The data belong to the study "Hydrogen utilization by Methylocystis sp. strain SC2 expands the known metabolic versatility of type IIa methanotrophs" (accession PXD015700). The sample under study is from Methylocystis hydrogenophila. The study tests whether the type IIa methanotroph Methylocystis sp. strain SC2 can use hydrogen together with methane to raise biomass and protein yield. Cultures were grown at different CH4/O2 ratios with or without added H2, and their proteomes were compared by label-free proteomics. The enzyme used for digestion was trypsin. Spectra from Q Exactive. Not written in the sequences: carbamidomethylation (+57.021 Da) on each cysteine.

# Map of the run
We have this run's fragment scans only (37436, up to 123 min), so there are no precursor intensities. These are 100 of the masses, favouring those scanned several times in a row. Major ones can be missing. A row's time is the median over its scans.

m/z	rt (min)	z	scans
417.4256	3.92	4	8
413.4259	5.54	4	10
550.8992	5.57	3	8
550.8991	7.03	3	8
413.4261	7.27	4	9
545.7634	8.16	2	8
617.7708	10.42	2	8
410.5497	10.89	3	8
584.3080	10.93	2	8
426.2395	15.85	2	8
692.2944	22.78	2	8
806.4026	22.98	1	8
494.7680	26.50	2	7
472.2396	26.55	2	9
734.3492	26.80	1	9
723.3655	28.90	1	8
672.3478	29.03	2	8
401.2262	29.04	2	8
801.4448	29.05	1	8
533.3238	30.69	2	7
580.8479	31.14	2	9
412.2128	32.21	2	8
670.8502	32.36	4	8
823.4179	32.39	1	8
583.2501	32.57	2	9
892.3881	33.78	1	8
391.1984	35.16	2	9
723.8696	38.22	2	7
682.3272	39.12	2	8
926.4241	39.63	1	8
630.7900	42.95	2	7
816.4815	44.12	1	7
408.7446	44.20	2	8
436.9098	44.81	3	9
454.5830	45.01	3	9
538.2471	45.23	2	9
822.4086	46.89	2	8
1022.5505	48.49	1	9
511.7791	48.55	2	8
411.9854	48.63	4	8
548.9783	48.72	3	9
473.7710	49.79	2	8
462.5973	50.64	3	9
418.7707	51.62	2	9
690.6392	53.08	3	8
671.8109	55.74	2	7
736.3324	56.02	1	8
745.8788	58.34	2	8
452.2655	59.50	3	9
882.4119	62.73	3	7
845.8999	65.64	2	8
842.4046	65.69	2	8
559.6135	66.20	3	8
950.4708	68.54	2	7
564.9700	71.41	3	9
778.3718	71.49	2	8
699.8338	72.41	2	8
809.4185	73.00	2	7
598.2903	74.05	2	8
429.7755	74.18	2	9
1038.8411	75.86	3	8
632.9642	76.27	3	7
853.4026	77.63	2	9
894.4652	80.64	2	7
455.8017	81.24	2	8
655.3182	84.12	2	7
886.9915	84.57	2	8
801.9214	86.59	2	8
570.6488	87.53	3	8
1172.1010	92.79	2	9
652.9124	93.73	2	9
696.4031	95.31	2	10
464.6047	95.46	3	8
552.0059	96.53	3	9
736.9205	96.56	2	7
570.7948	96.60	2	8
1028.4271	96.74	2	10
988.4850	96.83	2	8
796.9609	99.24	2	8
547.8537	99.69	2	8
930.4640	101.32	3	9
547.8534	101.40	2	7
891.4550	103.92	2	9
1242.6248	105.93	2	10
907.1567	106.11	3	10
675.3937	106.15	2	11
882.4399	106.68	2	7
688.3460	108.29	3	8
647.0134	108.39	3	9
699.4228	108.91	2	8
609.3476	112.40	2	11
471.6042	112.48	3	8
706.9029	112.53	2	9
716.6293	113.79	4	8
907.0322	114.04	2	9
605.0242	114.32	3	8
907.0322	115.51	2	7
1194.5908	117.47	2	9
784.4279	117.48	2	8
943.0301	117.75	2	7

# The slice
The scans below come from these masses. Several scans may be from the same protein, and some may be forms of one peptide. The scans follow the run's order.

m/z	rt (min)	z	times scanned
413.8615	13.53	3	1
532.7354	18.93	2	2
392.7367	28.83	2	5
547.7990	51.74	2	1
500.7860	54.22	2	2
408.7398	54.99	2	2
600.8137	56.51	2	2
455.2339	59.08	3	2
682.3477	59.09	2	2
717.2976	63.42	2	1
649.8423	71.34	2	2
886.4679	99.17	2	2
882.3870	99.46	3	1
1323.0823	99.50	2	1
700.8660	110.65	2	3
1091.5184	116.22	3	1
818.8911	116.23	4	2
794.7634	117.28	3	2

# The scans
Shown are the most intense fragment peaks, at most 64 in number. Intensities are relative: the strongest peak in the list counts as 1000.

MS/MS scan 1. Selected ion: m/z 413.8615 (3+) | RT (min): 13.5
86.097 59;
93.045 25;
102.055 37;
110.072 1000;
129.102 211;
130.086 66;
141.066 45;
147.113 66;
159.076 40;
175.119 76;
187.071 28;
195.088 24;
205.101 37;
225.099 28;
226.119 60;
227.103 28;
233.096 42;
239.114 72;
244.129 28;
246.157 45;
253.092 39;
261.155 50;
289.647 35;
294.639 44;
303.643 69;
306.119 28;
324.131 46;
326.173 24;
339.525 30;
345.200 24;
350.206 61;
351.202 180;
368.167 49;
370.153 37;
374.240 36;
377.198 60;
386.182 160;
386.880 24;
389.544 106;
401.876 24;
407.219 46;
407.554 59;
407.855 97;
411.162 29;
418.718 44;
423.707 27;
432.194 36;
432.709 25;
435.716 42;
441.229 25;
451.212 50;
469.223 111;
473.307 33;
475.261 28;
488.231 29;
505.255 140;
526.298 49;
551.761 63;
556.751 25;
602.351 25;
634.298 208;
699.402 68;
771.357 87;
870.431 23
Ions assigned: imm. E 102.055; imm. H 110.072; y1 175.119; internal TM-CO 205.101; internal TM 233.096; b2 239.114; y2 246.157; b5-H2O++ 294.639; b5++ 303.643; b6++ 368.167; b3 370.153; y3 377.198; y6++ 386.182; precursor-H2O+++ 407.855; b7++ 432.194; y7++ 435.716; a4 441.229; b4-H2O 451.212; b4 469.223; y4-NH3 488.231; y4 505.255; y9++ 551.761; y5 634.298; y6 771.357; y7 870.431
Leading candidate: HTMVHEQMAR - very strong, 99%
From: Citrate synthase (EHO51_07570, A0A3G8M712, Methylocystis rosea)

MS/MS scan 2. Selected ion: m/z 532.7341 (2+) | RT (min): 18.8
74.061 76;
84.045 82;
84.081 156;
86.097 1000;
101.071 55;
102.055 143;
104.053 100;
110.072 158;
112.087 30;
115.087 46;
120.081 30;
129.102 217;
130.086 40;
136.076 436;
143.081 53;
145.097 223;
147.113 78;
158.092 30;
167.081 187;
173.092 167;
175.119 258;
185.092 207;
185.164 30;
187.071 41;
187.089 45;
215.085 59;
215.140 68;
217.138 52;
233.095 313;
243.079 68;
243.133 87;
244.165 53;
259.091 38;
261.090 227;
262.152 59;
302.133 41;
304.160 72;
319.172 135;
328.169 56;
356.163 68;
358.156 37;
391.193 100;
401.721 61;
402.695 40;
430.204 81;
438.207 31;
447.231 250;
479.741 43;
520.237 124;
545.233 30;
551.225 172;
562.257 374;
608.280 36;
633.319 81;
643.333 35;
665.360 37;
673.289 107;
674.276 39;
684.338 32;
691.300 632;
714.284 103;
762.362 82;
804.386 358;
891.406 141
Ions assigned: imm. E-H2O 84.045; imm. L/I 86.097; imm. Q 101.071; a1 102.055; imm. M 104.053; imm. R-NH3 112.087; y1-NH3 158.092; y1 175.119; internal IE-CO 215.140; a2 233.095; b2-H2O 243.079; internal IE 243.133; b2 261.090; y2 262.152; y3 319.172; b3-H2O 356.163; y7++ 402.695; y4-NH3 430.204; y4 447.231; y5-NH3 545.233; y5 562.257; y6-H2O 673.289; y6-NH3 674.276; y6 691.300; y7 804.386
Leading candidate: EMIEDQGSR - strong, 90%
From: Citrate synthase (EHO51_07570, A0A3G8M712, Methylocystis rosea)

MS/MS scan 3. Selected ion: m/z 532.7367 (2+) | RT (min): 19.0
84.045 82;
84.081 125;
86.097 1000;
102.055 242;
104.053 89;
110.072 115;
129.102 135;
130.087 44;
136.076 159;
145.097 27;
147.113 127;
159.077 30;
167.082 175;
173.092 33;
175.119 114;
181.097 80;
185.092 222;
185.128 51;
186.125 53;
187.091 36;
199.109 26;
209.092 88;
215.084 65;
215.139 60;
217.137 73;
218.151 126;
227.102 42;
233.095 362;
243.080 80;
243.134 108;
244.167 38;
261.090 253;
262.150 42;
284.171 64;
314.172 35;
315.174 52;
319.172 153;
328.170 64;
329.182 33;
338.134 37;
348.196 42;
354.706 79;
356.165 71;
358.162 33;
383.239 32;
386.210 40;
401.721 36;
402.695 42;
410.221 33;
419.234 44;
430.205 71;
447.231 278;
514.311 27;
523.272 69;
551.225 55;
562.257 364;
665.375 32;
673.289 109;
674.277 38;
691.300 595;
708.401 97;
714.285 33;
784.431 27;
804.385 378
The same precursor as scan 2 and at about the same time. Shared peaks include scan 2's y1, y2, y3, y4, y5, y6, y7 and y7++.
Ions assigned: imm. E-H2O 84.045; imm. L/I 86.097; a1 102.055; imm. M 104.053; y1 175.119; internal IE-CO 215.139; a2 233.095; b2-H2O 243.080; internal IE 243.134; b2 261.090; y2 262.150; y3 319.172; b3-H2O 356.165; internal IED 358.162; y7++ 402.695; y4-NH3 430.205; y4 447.231; y5 562.257; y6-H2O 673.289; y6-NH3 674.277; y6 691.300; y7 804.385
Leading candidate: EMIEDQGSR - very strong, 99%
From: Citrate synthase (EHO51_07570, A0A3G8M712, Methylocystis rosea)

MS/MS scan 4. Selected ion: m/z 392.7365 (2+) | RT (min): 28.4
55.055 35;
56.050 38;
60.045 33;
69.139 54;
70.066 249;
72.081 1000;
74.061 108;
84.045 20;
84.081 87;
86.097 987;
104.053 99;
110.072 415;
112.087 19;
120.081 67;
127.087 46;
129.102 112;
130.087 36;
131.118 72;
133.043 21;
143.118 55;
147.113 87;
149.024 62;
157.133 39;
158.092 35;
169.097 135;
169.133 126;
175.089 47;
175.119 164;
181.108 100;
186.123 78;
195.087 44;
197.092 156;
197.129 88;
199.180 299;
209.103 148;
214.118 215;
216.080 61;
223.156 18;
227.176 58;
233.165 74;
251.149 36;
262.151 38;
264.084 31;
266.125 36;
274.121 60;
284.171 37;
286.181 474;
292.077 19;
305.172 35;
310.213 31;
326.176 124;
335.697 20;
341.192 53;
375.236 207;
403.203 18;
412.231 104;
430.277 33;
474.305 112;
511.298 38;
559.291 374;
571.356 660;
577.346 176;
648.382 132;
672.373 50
Ions assigned: imm. S 60.045; imm. P 70.066; imm. V 72.081; imm. L/I 86.097; imm. R-NH3 112.087; y1-NH3 158.092; internal PV-CO 169.133; y1 175.119; a2 186.123; b2-NH3 197.092; internal PV 197.129; b2 214.118; y2 262.151; y5++ 286.181; internal PVL 310.213; y3 375.236; y4 474.305; y5 571.356
Leading candidate: VNPVLSR - very strong, 98%
From: Citrate synthase (EHO51_07570, A0A3G8M712, Methylocystis rosea)

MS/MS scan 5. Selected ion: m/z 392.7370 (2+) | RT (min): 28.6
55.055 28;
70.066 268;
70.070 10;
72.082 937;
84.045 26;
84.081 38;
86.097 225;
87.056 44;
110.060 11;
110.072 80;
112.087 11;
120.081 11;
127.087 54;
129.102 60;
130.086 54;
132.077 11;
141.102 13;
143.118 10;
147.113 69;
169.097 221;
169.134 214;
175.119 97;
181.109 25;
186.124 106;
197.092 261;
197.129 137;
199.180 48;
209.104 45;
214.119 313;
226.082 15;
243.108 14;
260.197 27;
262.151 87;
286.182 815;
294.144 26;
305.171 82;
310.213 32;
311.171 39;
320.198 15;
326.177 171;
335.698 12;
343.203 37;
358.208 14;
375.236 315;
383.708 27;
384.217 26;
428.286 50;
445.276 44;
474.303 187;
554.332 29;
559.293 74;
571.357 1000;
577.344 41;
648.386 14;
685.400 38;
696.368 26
Same precursor as scan 4 and at about the same time. The peaks in common include scan 4's b2, y1, y2, y3, y4, y5 and y5++.
Ions assigned: imm. P 70.066; imm. V 72.082; imm. L/I 86.097; imm. N 87.056; imm. R-NH3 112.087; internal PV-CO 169.134; y1 175.119; a2 186.124; b2-NH3 197.092; internal PV 197.129; b2 214.119; y2 262.151; y5++ 286.182; b3-NH3 294.144; internal PVL 310.213; b3 311.171; y6++ 343.203; y3-NH3 358.208; y3 375.236; y4 474.303; y5-NH3 554.332; y5 571.357; y6 685.400
Leading candidate: VNPVLSR - very strong, 99%
From: Citrate synthase (EHO51_07570, A0A3G8M712, Methylocystis rosea)

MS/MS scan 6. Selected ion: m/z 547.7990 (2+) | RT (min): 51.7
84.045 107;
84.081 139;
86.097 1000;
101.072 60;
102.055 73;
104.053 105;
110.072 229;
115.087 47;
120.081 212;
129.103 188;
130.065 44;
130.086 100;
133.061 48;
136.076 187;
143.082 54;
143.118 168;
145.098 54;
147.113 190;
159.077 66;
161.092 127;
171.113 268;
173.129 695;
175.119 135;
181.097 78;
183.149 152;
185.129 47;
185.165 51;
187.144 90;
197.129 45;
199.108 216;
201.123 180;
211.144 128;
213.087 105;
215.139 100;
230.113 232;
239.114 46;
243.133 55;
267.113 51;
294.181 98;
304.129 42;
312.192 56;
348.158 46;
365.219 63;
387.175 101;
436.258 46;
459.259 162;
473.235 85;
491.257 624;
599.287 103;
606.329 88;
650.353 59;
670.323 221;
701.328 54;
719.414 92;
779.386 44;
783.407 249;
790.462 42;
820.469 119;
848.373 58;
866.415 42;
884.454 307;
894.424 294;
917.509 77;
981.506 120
Ions assigned: imm. K-NH3 84.081; imm. L/I 86.097; imm. M 104.053; y1-H2O 129.103; y1-NH3 130.086; imm. Y 136.076; y1 147.113; a2 183.149; b2 211.144; b3-H2O 294.181; b3 312.192; y9-CH4SO++ 459.259; y9++ 491.257; y5 599.287; y6-CH4SO 606.329; y6 670.323; y7 783.407; y8 884.454; y9-CH4SO 917.509; y9 981.506
Leading candidate: IPTLAAM[Oxidation]AYK - very strong, 99%
From: Citrate synthase (EHO51_07570, A0A3G8M712, Methylocystis rosea)

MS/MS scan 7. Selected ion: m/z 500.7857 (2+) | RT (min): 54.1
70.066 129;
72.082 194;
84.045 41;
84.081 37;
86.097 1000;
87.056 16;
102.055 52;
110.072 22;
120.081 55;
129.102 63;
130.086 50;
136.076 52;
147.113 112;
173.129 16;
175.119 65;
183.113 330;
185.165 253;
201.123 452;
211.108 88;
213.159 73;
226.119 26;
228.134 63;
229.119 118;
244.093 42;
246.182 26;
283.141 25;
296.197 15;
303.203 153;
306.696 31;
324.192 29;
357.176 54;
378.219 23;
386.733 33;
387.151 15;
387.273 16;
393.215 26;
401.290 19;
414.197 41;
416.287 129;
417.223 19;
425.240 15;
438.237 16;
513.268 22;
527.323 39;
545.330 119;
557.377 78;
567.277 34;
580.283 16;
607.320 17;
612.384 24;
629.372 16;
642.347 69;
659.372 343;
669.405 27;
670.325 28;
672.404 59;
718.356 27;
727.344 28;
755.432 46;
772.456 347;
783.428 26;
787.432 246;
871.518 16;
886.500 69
Ions assigned: imm. V 72.082; imm. E-H2O 84.045; imm. K-NH3 84.081; imm. L/I 86.097; imm. N 87.056; a1 102.055; y1-H2O 129.102; y1-NH3 130.086; y1 147.113; internal VL-CO 185.165; a2 201.123; b2-H2O 211.108; internal VL 213.159; internal LN 228.134; b2 229.119; internal NE 244.093; y2 246.182; y3 303.203; b3-H2O 324.192; internal LNE 357.176; y7-NH3++ 378.219; y7++ 386.733; internal NELG 414.197; y4 416.287; b4-H2O 438.237; y5-H2O 527.323; y5 545.330; b5-H2O 567.277; y6-NH3 642.347; y6 659.372; y7-NH3 755.432; y7 772.456; y8 871.518
Leading candidate: EVLNELGVK - very strong, 99%
From: Citrate synthase (EHO51_07570, A0A3G8M712, Methylocystis rosea)

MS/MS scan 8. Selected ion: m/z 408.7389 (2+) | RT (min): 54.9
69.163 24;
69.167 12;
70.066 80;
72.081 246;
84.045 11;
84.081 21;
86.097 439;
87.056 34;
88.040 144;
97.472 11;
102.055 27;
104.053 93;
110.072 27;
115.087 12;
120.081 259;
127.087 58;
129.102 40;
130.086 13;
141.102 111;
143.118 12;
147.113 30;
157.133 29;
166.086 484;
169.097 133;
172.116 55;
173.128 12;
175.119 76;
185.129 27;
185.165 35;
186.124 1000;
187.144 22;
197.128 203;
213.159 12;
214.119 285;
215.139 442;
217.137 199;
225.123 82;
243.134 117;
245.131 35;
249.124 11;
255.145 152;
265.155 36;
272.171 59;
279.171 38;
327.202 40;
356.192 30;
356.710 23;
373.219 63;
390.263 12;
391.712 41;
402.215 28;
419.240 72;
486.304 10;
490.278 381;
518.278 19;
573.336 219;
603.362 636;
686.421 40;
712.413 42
Ions assigned: imm. P 70.066; imm. V 72.081; imm. L/I 86.097; a1 87.056; imm. F 120.081; internal IA-CO 157.133; y1 175.119; internal IA 185.129; internal VI-CO 185.165; a2 186.124; internal VI 213.159; b2 214.119; y2-NH3 255.145; y2 272.171; b3 327.202; y3-NH3 402.215; y3 419.240; y4 490.278; y5 603.362
Leading candidate: NVIAFPR - strong, 95%
From: SDR family oxidoreductase (EHO51_09755, A0A3G8M723, Methylocystis rosea)

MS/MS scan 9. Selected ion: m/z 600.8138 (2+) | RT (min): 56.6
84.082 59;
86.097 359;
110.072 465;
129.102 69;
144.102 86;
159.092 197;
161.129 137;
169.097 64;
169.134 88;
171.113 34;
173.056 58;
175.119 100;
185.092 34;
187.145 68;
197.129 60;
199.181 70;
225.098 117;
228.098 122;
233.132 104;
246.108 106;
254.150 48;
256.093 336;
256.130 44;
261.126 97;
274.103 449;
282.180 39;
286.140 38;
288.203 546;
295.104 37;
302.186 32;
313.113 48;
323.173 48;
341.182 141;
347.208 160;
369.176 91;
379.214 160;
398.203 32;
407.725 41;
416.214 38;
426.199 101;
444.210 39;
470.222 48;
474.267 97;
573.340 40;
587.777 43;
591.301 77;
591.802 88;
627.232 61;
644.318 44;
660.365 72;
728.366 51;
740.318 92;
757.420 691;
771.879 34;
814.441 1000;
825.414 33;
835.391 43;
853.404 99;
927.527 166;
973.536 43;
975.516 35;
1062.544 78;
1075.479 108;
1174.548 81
Ions assigned: imm. L/I 86.097; internal LG 171.113; b2 173.056; y1 175.119; internal PS 185.092; a3 246.108; b3-H2O 256.093; b3 274.103; internal VAD 286.140; y2 288.203; internal GPSV 341.182; b4-H2O 369.176; y7++ 379.214; y8++ 407.725; a5 416.214; b5-H2O 426.199; b5 444.210; internal PSVAD 470.222; y4 474.267; y5 573.340; y6 660.365; y7 757.420; y8 814.441; y9 927.527
Leading candidate: DGTLGPSVADIR - very strong, 99%
From: Citrate synthase (EHO51_07570, A0A3G8M712, Methylocystis rosea)

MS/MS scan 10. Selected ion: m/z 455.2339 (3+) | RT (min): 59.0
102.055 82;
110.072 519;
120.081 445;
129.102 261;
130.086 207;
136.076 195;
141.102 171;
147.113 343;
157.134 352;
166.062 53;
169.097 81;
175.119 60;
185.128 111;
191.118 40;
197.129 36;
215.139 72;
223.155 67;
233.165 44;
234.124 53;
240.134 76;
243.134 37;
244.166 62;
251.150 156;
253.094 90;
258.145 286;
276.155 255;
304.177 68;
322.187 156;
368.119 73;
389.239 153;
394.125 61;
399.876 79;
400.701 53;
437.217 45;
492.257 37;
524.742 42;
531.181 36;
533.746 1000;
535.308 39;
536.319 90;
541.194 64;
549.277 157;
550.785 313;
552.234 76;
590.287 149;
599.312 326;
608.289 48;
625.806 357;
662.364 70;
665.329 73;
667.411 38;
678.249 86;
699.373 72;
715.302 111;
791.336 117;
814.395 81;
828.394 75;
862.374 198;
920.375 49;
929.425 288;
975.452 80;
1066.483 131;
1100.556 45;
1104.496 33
Ions assigned: imm. E 102.055; imm. H 110.072; imm. F 120.081; y1-H2O 129.102; y1-NH3 130.086; imm. Y 136.076; y1 147.113; a2 157.134; b2 185.128; internal IE-CO 215.139; internal LH-CO 223.155; internal IE 243.134; internal LH 251.150; internal HD 253.094; y2-H2O 258.145; y2 276.155; internal ALH 322.187; internal HDD 368.119; y3 389.239; internal DDY 394.125; internal ALHD 437.217; y8-H2O++ 524.742; internal HDDY 531.181; y8++ 533.746; internal DDYF 541.194; y9++ 590.287; y10++ 625.806; b6 665.329; y5 699.373; y6 814.395; b7 828.394; y7 929.425; b8 975.452; y8 1066.483
Leading candidate: IALHDDYFIEK - very strong, 99%
From: Citrate synthase (EHO51_07570, A0A3G8M712, Methylocystis rosea)

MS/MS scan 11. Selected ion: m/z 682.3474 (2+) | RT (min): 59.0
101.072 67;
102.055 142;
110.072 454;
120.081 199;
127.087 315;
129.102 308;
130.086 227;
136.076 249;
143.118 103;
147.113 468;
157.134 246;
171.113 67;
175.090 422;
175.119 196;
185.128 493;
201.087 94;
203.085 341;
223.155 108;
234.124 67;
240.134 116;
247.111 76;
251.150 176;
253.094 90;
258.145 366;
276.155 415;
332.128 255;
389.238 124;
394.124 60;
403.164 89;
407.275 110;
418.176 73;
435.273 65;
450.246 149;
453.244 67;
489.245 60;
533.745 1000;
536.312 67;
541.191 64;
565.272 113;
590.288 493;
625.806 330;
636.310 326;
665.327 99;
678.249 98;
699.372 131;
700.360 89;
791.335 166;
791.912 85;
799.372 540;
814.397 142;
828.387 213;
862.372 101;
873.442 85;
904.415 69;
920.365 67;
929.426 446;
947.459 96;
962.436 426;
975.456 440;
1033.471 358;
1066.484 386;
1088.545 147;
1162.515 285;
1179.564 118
The same neutral mass as scan 10, in a different charge state and at about the same time. The peaks in common include scan 10's y3, y5, y6, y7, y8, y8++, y9++ and y10++.
Ions assigned: imm. E 102.055; imm. H 110.072; imm. F 120.081; y1-H2O 129.102; y1-NH3 130.086; imm. Y 136.076; y1 147.113; a2 157.134; b2 185.128; internal LH-CO 223.155; internal LH 251.150; internal HD 253.094; y2-H2O 258.145; y2 276.155; y3 389.238; internal DDY 394.124; a4 407.275; b4 435.273; y8++ 533.745; y4 536.312; internal DDYF 541.191; y9++ 590.288; y10++ 625.806; b6 665.327; y5 699.372; y6 814.397; b7 828.387; y7 929.426; a8 947.459; b8 975.456; y8 1066.484; b9 1088.545; y9 1179.564
Leading candidate: IALHDDYFIEK - very strong, 99%
From: Citrate synthase (EHO51_07570, A0A3G8M712, Methylocystis rosea)

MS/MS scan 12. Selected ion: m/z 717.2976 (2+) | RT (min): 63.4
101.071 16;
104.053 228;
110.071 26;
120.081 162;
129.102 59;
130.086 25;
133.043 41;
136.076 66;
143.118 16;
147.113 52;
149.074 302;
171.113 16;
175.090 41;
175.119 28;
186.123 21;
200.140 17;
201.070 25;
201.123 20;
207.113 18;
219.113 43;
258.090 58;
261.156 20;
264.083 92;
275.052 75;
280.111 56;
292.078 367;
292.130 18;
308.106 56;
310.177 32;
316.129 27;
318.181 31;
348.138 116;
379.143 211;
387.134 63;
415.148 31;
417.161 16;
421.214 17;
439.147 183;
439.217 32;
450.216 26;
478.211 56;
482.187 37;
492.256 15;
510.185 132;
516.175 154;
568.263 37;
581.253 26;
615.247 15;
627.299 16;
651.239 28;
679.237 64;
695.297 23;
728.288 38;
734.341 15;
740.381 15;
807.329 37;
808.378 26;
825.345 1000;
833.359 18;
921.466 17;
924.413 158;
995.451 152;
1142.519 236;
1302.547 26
Ions assigned: imm. M 104.053; imm. F 120.081; y1-H2O 129.102; y1-NH3 130.086; imm. C(cam) 133.043; imm. Y 136.076; internal AV-CO 143.118; y1 147.113; internal AV 171.113; internal FA 219.113; internal PC 258.090; a2 264.083; internal CF-CO 280.111; b2 292.078; internal CF 308.106; y2 310.177; internal FAV 318.181; internal CFA 379.143; internal PCE 387.134; b3 439.147; y3 439.217; internal CFAV 478.211; a4 482.187; b4 510.185; internal PCEE 516.175; y4 568.263; internal PCEEY 679.237; y5 728.288; y6-H2O 807.329; y6 825.345; y7 924.413; y8 995.451; y9 1142.519; y10 1302.547
Leading candidate: MCFAVPCEEYK - very strong, 99%
From: Citrate synthase (EHO51_07570, A0A3G8M712, Methylocystis rosea)

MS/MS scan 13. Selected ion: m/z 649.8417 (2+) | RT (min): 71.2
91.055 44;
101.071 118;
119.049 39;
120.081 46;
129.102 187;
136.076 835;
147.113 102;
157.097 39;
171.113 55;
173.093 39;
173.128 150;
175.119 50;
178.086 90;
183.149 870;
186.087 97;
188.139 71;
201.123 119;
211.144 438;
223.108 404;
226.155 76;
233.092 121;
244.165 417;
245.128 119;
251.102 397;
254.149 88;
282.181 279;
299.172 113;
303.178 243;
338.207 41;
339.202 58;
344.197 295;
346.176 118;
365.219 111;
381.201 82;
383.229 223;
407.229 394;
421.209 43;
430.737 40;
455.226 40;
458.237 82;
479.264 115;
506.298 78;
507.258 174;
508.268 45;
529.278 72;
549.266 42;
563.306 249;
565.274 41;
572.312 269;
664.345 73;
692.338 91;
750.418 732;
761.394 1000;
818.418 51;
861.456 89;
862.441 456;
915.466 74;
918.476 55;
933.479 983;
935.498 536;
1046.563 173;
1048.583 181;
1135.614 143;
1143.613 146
Ions assigned: imm. Q 101.071; imm. F 120.081; y1-H2O 129.102; imm. Y 136.076; y1 147.113; a2 223.108; y2-H2O 226.155; b2-H2O 233.092; y2 244.165; b2 251.102; internal IGQ 299.172; internal PFV 344.197; b3-H2O 346.176; y3 407.229; b4 421.209; y4 506.298; internal PFVY 507.258; b5 549.266; y6 750.418; y7-NH3 861.456; y8-NH3 918.476; y8 935.498; y9 1048.583; y10 1135.614
Leading candidate: YSIGQPFVYPK - very strong, 99%
From: a variant or close relative of Citrate synthase (EHO51_07570, A0A3G8M712, Methylocystis rosea)
Probably mixed in: GVPIATPVFDGAR (2+, m/z 650.35): b2 157.097; y1 175.119; b3 254.149; y3 303.178; y5 565.274; y6 664.345; y7 761.394; y8 862.441; y9 933.479; y10 1046.563; y11 1143.613

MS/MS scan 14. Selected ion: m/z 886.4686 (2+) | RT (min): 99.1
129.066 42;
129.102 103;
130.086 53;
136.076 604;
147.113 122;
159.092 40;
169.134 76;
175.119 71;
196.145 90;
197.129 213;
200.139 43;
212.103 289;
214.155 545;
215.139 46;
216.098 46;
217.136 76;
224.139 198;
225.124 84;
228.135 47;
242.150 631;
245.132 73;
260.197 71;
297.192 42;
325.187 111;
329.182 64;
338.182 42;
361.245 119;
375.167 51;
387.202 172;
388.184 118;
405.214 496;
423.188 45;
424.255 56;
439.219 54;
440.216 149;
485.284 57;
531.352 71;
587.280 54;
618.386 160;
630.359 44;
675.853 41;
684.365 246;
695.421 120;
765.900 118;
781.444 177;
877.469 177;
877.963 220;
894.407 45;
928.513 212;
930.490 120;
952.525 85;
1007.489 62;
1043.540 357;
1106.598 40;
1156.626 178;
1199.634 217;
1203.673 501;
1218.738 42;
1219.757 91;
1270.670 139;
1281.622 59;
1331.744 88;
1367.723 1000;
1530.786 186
Ions assigned: y1-H2O 129.102; y1-NH3 130.086; imm. Y 136.076; y1 147.113; internal IT-H2O 197.129; internal NI-CO 200.139; internal PN 212.103; a2 214.155; internal IT 215.139; b2-H2O 224.139; b2-NH3 225.124; internal NI 228.135; b2 242.150; y2 260.197; internal PNI 325.187; y3 361.245; internal YPN 375.167; b3-H2O 387.202; b3-NH3 388.184; b3 405.214; internal PNID 440.216; y5 531.352; internal PNIDF 587.280; y6 618.386; y12-NH3++ 675.853; y12++ 684.365; y13++ 765.900; y7 781.444; precursor-H2O++ 877.469; precursor-NH3++ 877.963; y8 928.513; y9 1043.540; y10 1156.626; y11 1270.670; y12 1367.723; y13 1530.786
Leading candidate: QLYPNIDFYSGITLK - very strong, 99%
From: Citrate synthase (EHO51_07570, A0A3G8M712, Methylocystis rosea)

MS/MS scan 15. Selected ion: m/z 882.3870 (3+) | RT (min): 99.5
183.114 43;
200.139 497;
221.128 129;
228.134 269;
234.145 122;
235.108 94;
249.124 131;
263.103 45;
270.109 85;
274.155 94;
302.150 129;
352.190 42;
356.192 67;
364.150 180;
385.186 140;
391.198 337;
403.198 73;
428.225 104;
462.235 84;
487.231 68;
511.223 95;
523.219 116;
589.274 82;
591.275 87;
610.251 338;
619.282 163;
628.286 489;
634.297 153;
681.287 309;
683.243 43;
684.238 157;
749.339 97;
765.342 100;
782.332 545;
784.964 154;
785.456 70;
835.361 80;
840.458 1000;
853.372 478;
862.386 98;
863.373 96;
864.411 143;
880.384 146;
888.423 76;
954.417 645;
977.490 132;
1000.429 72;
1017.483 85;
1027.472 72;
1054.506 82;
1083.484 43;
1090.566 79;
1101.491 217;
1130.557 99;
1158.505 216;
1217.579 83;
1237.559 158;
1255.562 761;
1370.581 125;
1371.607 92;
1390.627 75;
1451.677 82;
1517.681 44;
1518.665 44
Ions assigned: a2 200.139; internal FT-CO 221.128; b2 228.134; y2 234.145; internal YA 235.108; internal FT 249.124; internal FD 263.103; internal DPG 270.109; internal PGF 302.150; internal YAE 364.150; b3 391.198; internal PGFT 403.198; b4 462.235; internal FTFD 511.223; y4 523.219; b5 591.275; y5 610.251; y12-H2O++ 619.282; y12++ 628.286; y6 681.287; b7 749.339; y7 782.332; y8-H2O 835.361; y8 853.372; b8-H2O 862.386; b8 880.384; y9 954.417; y10-H2O 1083.484; y10 1101.491; y11 1158.505; y12-H2O 1237.559; y12 1255.562; y13 1370.581
Leading candidate: NLYAETGMFTFDPGFTATASCESK - very strong, 99%
From: Citrate synthase (EHO51_07570, A0A3G8M712, Methylocystis rosea)

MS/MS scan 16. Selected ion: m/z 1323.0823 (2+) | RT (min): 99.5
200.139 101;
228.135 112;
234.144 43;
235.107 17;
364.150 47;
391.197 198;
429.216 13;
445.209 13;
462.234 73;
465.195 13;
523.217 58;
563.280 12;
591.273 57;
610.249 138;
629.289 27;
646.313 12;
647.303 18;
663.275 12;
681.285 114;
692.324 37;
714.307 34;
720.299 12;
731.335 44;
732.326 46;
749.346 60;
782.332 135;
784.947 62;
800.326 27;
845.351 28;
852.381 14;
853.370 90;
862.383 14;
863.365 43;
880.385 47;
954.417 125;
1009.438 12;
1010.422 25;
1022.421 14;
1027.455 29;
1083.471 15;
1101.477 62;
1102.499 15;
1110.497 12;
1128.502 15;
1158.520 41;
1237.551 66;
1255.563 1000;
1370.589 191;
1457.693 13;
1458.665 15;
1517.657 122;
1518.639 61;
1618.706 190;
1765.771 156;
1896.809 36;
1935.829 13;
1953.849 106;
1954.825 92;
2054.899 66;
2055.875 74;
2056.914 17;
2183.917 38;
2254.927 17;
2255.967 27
The same neutral mass as scan 15, at another charge and at about the same time. Shared peaks include scan 15's y5, y6, y7, y8, y9, y10, y12 and y13.
Ions assigned: a2 200.139; b2 228.135; y2 234.144; internal YA 235.107; internal YAE 364.150; b3 391.197; b4-NH3 445.209; b4 462.234; internal YAET 465.195; y4 523.217; a5 563.280; b5 591.273; y5 610.249; y6-H2O 663.275; y6 681.285; b6 692.324; b7-H2O 731.335; b7-NH3 732.326; b7 749.346; y7 782.332; y8 853.370; b8-H2O 862.383; b8-NH3 863.365; b8 880.385; y9 954.417; b9-H2O 1009.438; b9-NH3 1010.422; b9 1027.455; y10-H2O 1083.471; y10 1101.477; b10-H2O 1110.497; b10 1128.502; y12-H2O 1237.551; y12 1255.563; y13 1370.589; y14 1517.657; y15 1618.706; y16 1765.771; y17 1896.809; y18-H2O 1935.829; y18 1953.849; y19 2054.899; y20 2183.917
Leading candidate: NLYAETGMFTFDPGFTATASCESK - very strong, 99%
From: Citrate synthase (EHO51_07570, A0A3G8M712, Methylocystis rosea)

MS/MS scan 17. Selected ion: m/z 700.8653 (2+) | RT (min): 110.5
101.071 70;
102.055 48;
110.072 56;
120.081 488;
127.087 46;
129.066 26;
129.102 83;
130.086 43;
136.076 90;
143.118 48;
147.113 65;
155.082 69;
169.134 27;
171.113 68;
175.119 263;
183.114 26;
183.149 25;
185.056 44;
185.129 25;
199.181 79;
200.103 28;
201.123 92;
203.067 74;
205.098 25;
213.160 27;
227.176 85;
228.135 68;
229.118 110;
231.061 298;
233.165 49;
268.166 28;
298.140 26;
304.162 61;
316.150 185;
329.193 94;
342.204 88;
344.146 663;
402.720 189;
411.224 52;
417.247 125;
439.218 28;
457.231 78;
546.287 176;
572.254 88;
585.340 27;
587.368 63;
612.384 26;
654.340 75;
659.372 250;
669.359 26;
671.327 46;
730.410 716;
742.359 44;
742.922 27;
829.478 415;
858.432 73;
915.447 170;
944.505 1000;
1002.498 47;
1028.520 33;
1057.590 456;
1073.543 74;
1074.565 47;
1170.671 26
Ions assigned: imm. E 102.055; internal VA-CO 143.118; internal VA 171.113; y1 175.119; internal AL 185.129; internal LL-CO 199.181; internal DL-CO 201.123; a2 203.067; internal LL 227.176; internal DL 229.118; b2 231.061; y2 304.162; a3 316.150; internal DLL 342.204; b3 344.146; y3 417.247; b4-H2O 439.218; b4 457.231; y4 546.287; b5 572.254; y5 659.372; b6 671.327; y6 730.410; b7 742.359; y7 829.478; y8 944.505; y9 1057.590; y10 1170.671
Leading candidate: DDLLDVALELER - very strong, 99%
From: Citrate synthase (EHO51_07570, A0A3G8M712, Methylocystis rosea)

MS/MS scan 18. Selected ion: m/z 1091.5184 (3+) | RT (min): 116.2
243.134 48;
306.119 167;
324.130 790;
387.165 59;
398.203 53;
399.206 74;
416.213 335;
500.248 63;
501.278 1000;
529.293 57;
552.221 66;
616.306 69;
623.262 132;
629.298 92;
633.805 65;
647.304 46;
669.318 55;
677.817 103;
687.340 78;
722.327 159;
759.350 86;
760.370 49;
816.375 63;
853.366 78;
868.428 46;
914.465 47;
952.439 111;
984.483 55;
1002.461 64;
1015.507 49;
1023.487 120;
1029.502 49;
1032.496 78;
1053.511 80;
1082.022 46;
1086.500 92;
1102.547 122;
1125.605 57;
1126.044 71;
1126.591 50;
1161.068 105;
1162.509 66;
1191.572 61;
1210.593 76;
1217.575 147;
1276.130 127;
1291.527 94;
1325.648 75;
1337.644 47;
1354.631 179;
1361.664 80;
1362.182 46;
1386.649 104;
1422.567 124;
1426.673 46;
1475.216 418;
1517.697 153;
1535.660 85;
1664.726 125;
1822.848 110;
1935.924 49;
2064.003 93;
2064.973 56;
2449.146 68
Ions assigned: b3-H2O 306.119; b3 324.130; internal PMAV 399.206; y4 501.278; b5 552.221; y5 616.306; b6 623.262; b13++ 633.805; b14++ 669.318; y12++ 677.817; y6 687.340; b7 722.327; y13++ 759.350; b16-H2O++ 760.370; b8 853.366; y8 914.465; b9 952.439; y9 1015.507; b10 1023.487; y29+++ 1029.502; y19++ 1032.496; y20++ 1082.022; y10 1102.547; y22++ 1161.068; b12-H2O 1191.572; y23++ 1210.593; y11 1217.575; y24++ 1276.130; y25++ 1325.648; b14 1337.644; y12 1354.631; b27++ 1386.649; y27++ 1426.673; y28++ 1475.216; y13 1517.697; y16 1822.848; y17 1935.924; y19 2064.003
Leading candidate: DAHPMAVMVASVGALSAFYHDSTNIADPTQR - very strong, 99%
From: Citrate synthase (EHO51_07570, A0A3G8M712, Methylocystis rosea)
Probably mixed in: EFGALELMECWGDDLPDGK (2+, m/z 1091.47): y4 416.213; y5 529.293; b6 647.304; y8 816.375; y11 1291.527; y12 1422.567

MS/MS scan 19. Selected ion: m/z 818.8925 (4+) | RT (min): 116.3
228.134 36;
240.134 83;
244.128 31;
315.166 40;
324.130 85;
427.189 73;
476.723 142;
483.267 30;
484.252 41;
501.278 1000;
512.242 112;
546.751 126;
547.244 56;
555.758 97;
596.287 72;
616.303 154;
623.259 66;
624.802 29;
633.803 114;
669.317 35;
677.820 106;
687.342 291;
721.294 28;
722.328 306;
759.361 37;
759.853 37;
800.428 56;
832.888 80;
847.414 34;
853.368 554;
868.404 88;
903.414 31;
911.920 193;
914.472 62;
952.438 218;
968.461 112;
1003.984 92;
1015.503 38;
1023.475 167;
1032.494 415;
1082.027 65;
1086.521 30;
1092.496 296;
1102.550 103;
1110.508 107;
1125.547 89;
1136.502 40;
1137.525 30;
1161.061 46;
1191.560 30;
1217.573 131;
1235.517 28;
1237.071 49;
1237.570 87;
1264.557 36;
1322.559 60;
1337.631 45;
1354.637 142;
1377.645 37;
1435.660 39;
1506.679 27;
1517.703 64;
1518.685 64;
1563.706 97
The same neutral mass as scan 18, in a different charge state and at about the same time. Shared peaks include that scan's y10, y11, y12, y12++, y13, y19++, y20++ and y22++.
Ions assigned: internal NI 228.134; internal SVG 244.128; internal ASVG 315.166; b3 324.130; b8++ 427.189; b9++ 476.723; y4-H2O 483.267; y4-NH3 484.252; y4 501.278; b10++ 512.242; b11-H2O++ 546.751; b11++ 555.758; b12-H2O++ 596.287; y5 616.303; b6 623.259; b13-H2O++ 624.802; b13++ 633.803; b14++ 669.317; y12++ 677.820; y6 687.342; b7 722.328; y7 800.428; y14++ 832.888; b8 853.368; y15++ 868.404; y16-NH3++ 903.414; y16++ 911.920; y8 914.472; b9 952.438; y17++ 968.461; y18++ 1003.984; b10 1023.475; y19++ 1032.494; y20++ 1082.027; b11-H2O 1092.496; y10 1102.550; b11 1110.508; y21++ 1125.547; y22++ 1161.061; b12-H2O 1191.560; y11 1217.573; b24++ 1237.071; b24++ 13C 1237.570; b14 1337.631; y12 1354.637; b27-H2O++ 1377.645; y13 1517.703
Leading candidate: DAHPMAVMVASVGALSAFYHDSTNIADPTQR - very strong, 99%
From: Citrate synthase (EHO51_07570, A0A3G8M712, Methylocystis rosea)

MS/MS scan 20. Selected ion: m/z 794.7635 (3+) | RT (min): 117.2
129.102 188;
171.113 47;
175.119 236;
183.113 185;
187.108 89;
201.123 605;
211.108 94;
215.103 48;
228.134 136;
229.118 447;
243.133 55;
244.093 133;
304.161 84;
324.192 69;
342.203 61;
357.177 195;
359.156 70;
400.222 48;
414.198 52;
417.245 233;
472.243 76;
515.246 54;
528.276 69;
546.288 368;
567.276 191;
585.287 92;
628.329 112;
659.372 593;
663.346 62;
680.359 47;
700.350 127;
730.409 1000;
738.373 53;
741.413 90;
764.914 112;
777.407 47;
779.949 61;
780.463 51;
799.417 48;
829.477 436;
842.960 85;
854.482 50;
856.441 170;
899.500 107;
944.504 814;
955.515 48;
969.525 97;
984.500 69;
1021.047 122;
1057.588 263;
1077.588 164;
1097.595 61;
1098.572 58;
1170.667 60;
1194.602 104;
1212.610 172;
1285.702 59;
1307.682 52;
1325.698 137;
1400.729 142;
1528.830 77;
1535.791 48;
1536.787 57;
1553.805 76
Against scan 17, the neutral mass is about 981.55 Da heavier. The peaks in common include scan 17's y3, y4, y5, y6, y7, y8, y9 and y10. Moved by the same mass: scan 17's b2 to 1212.610 (b11 here), b3 to 1325.698 (b12 here), b5 to 1553.805 (b14 here).
Ions assigned: internal LG 171.113; y1 175.119; internal DV-CO 187.108; a2 201.123; b2-H2O 211.108; internal DV 215.103; internal LN 228.134; b2 229.118; internal EL 243.133; internal NE 244.093; y2 304.161; b3-H2O 324.192; b3 342.203; internal LNE 357.177; internal KDD 359.156; y3-NH3 400.222; internal NELG 414.198; y3 417.245; internal KDDL 472.243; y4-H2O 528.276; y4 546.288; b5-H2O 567.276; b5 585.287; y5 659.372; b12++ 663.346; b6-H2O 680.359; y6 730.409; b7-NH3 738.373; y13++ 764.914; b14++ 777.407; y7 829.477; y15++ 842.960; y16++ 899.500; y8 944.504; y17-NH3++ 955.515; y18++ 1021.047; y9 1057.588; y19++ 1077.588; y10 1170.667; b11-H2O 1194.602; b11 1212.610; y11 1285.702; b12-H2O 1307.682; b12 1325.698; y12 1400.729; y13 1528.830; b14-H2O 1535.791; b14-NH3 1536.787; b14 1553.805
Leading candidate: EVLNELGVKDDLLDVALELER - very strong, 99%
From: Citrate synthase (EHO51_07570, A0A3G8M712, Methylocystis rosea)

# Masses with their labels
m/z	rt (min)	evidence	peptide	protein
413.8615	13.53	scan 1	HTMVHEQMAR	Citrate synthase (A0A3G8M712)
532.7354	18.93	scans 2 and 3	EMIEDQGSR	Citrate synthase (A0A3G8M712)
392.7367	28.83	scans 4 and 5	VNPVLSR	Citrate synthase (A0A3G8M712)
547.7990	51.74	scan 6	IPTLAAM[Oxidation]AYK	Citrate synthase (A0A3G8M712)
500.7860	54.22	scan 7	EVLNELGVK	Citrate synthase (A0A3G8M712)
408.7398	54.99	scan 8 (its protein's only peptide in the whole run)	NVIAFPR	SDR family oxidoreductase (A0A3G8M723) (rests on one peptide)
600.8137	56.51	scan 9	DGTLGPSVADIR	Citrate synthase (A0A3G8M712)
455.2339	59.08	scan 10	IALHDDYFIEK	Citrate synthase (A0A3G8M712)
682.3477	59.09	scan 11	IALHDDYFIEK	Citrate synthase (A0A3G8M712)
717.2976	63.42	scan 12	MCFAVPCEEYK	Citrate synthase (A0A3G8M712)
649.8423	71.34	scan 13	YSIGQPFVYPK	a variant or close relative of Citrate synthase (A0A3G8M712)
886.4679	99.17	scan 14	QLYPNIDFYSGITLK	Citrate synthase (A0A3G8M712)
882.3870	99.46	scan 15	NLYAETGMFTFDPGFTATASCESK	Citrate synthase (A0A3G8M712)
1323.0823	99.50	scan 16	NLYAETGMFTFDPGFTATASCESK	Citrate synthase (A0A3G8M712)
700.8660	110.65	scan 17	DDLLDVALELER	Citrate synthase (A0A3G8M712)
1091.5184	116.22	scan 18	DAHPMAVMVASVGALSAFYHDSTNIADPTQR	Citrate synthase (A0A3G8M712)
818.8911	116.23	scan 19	DAHPMAVMVASVGALSAFYHDSTNIADPTQR	Citrate synthase (A0A3G8M712)
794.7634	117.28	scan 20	EVLNELGVKDDLLDVALELER	Citrate synthase (A0A3G8M712)

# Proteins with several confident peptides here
- Scans 1, 2, 3, 4, 5, 6, 7, 9, 10, 11, 12, 13, 14, 15, 16, 17, 18, 19 and 20: 14 peptides of Citrate synthase (EHO51_07570, A0A3G8M712, Methylocystis rosea) or of its close relatives.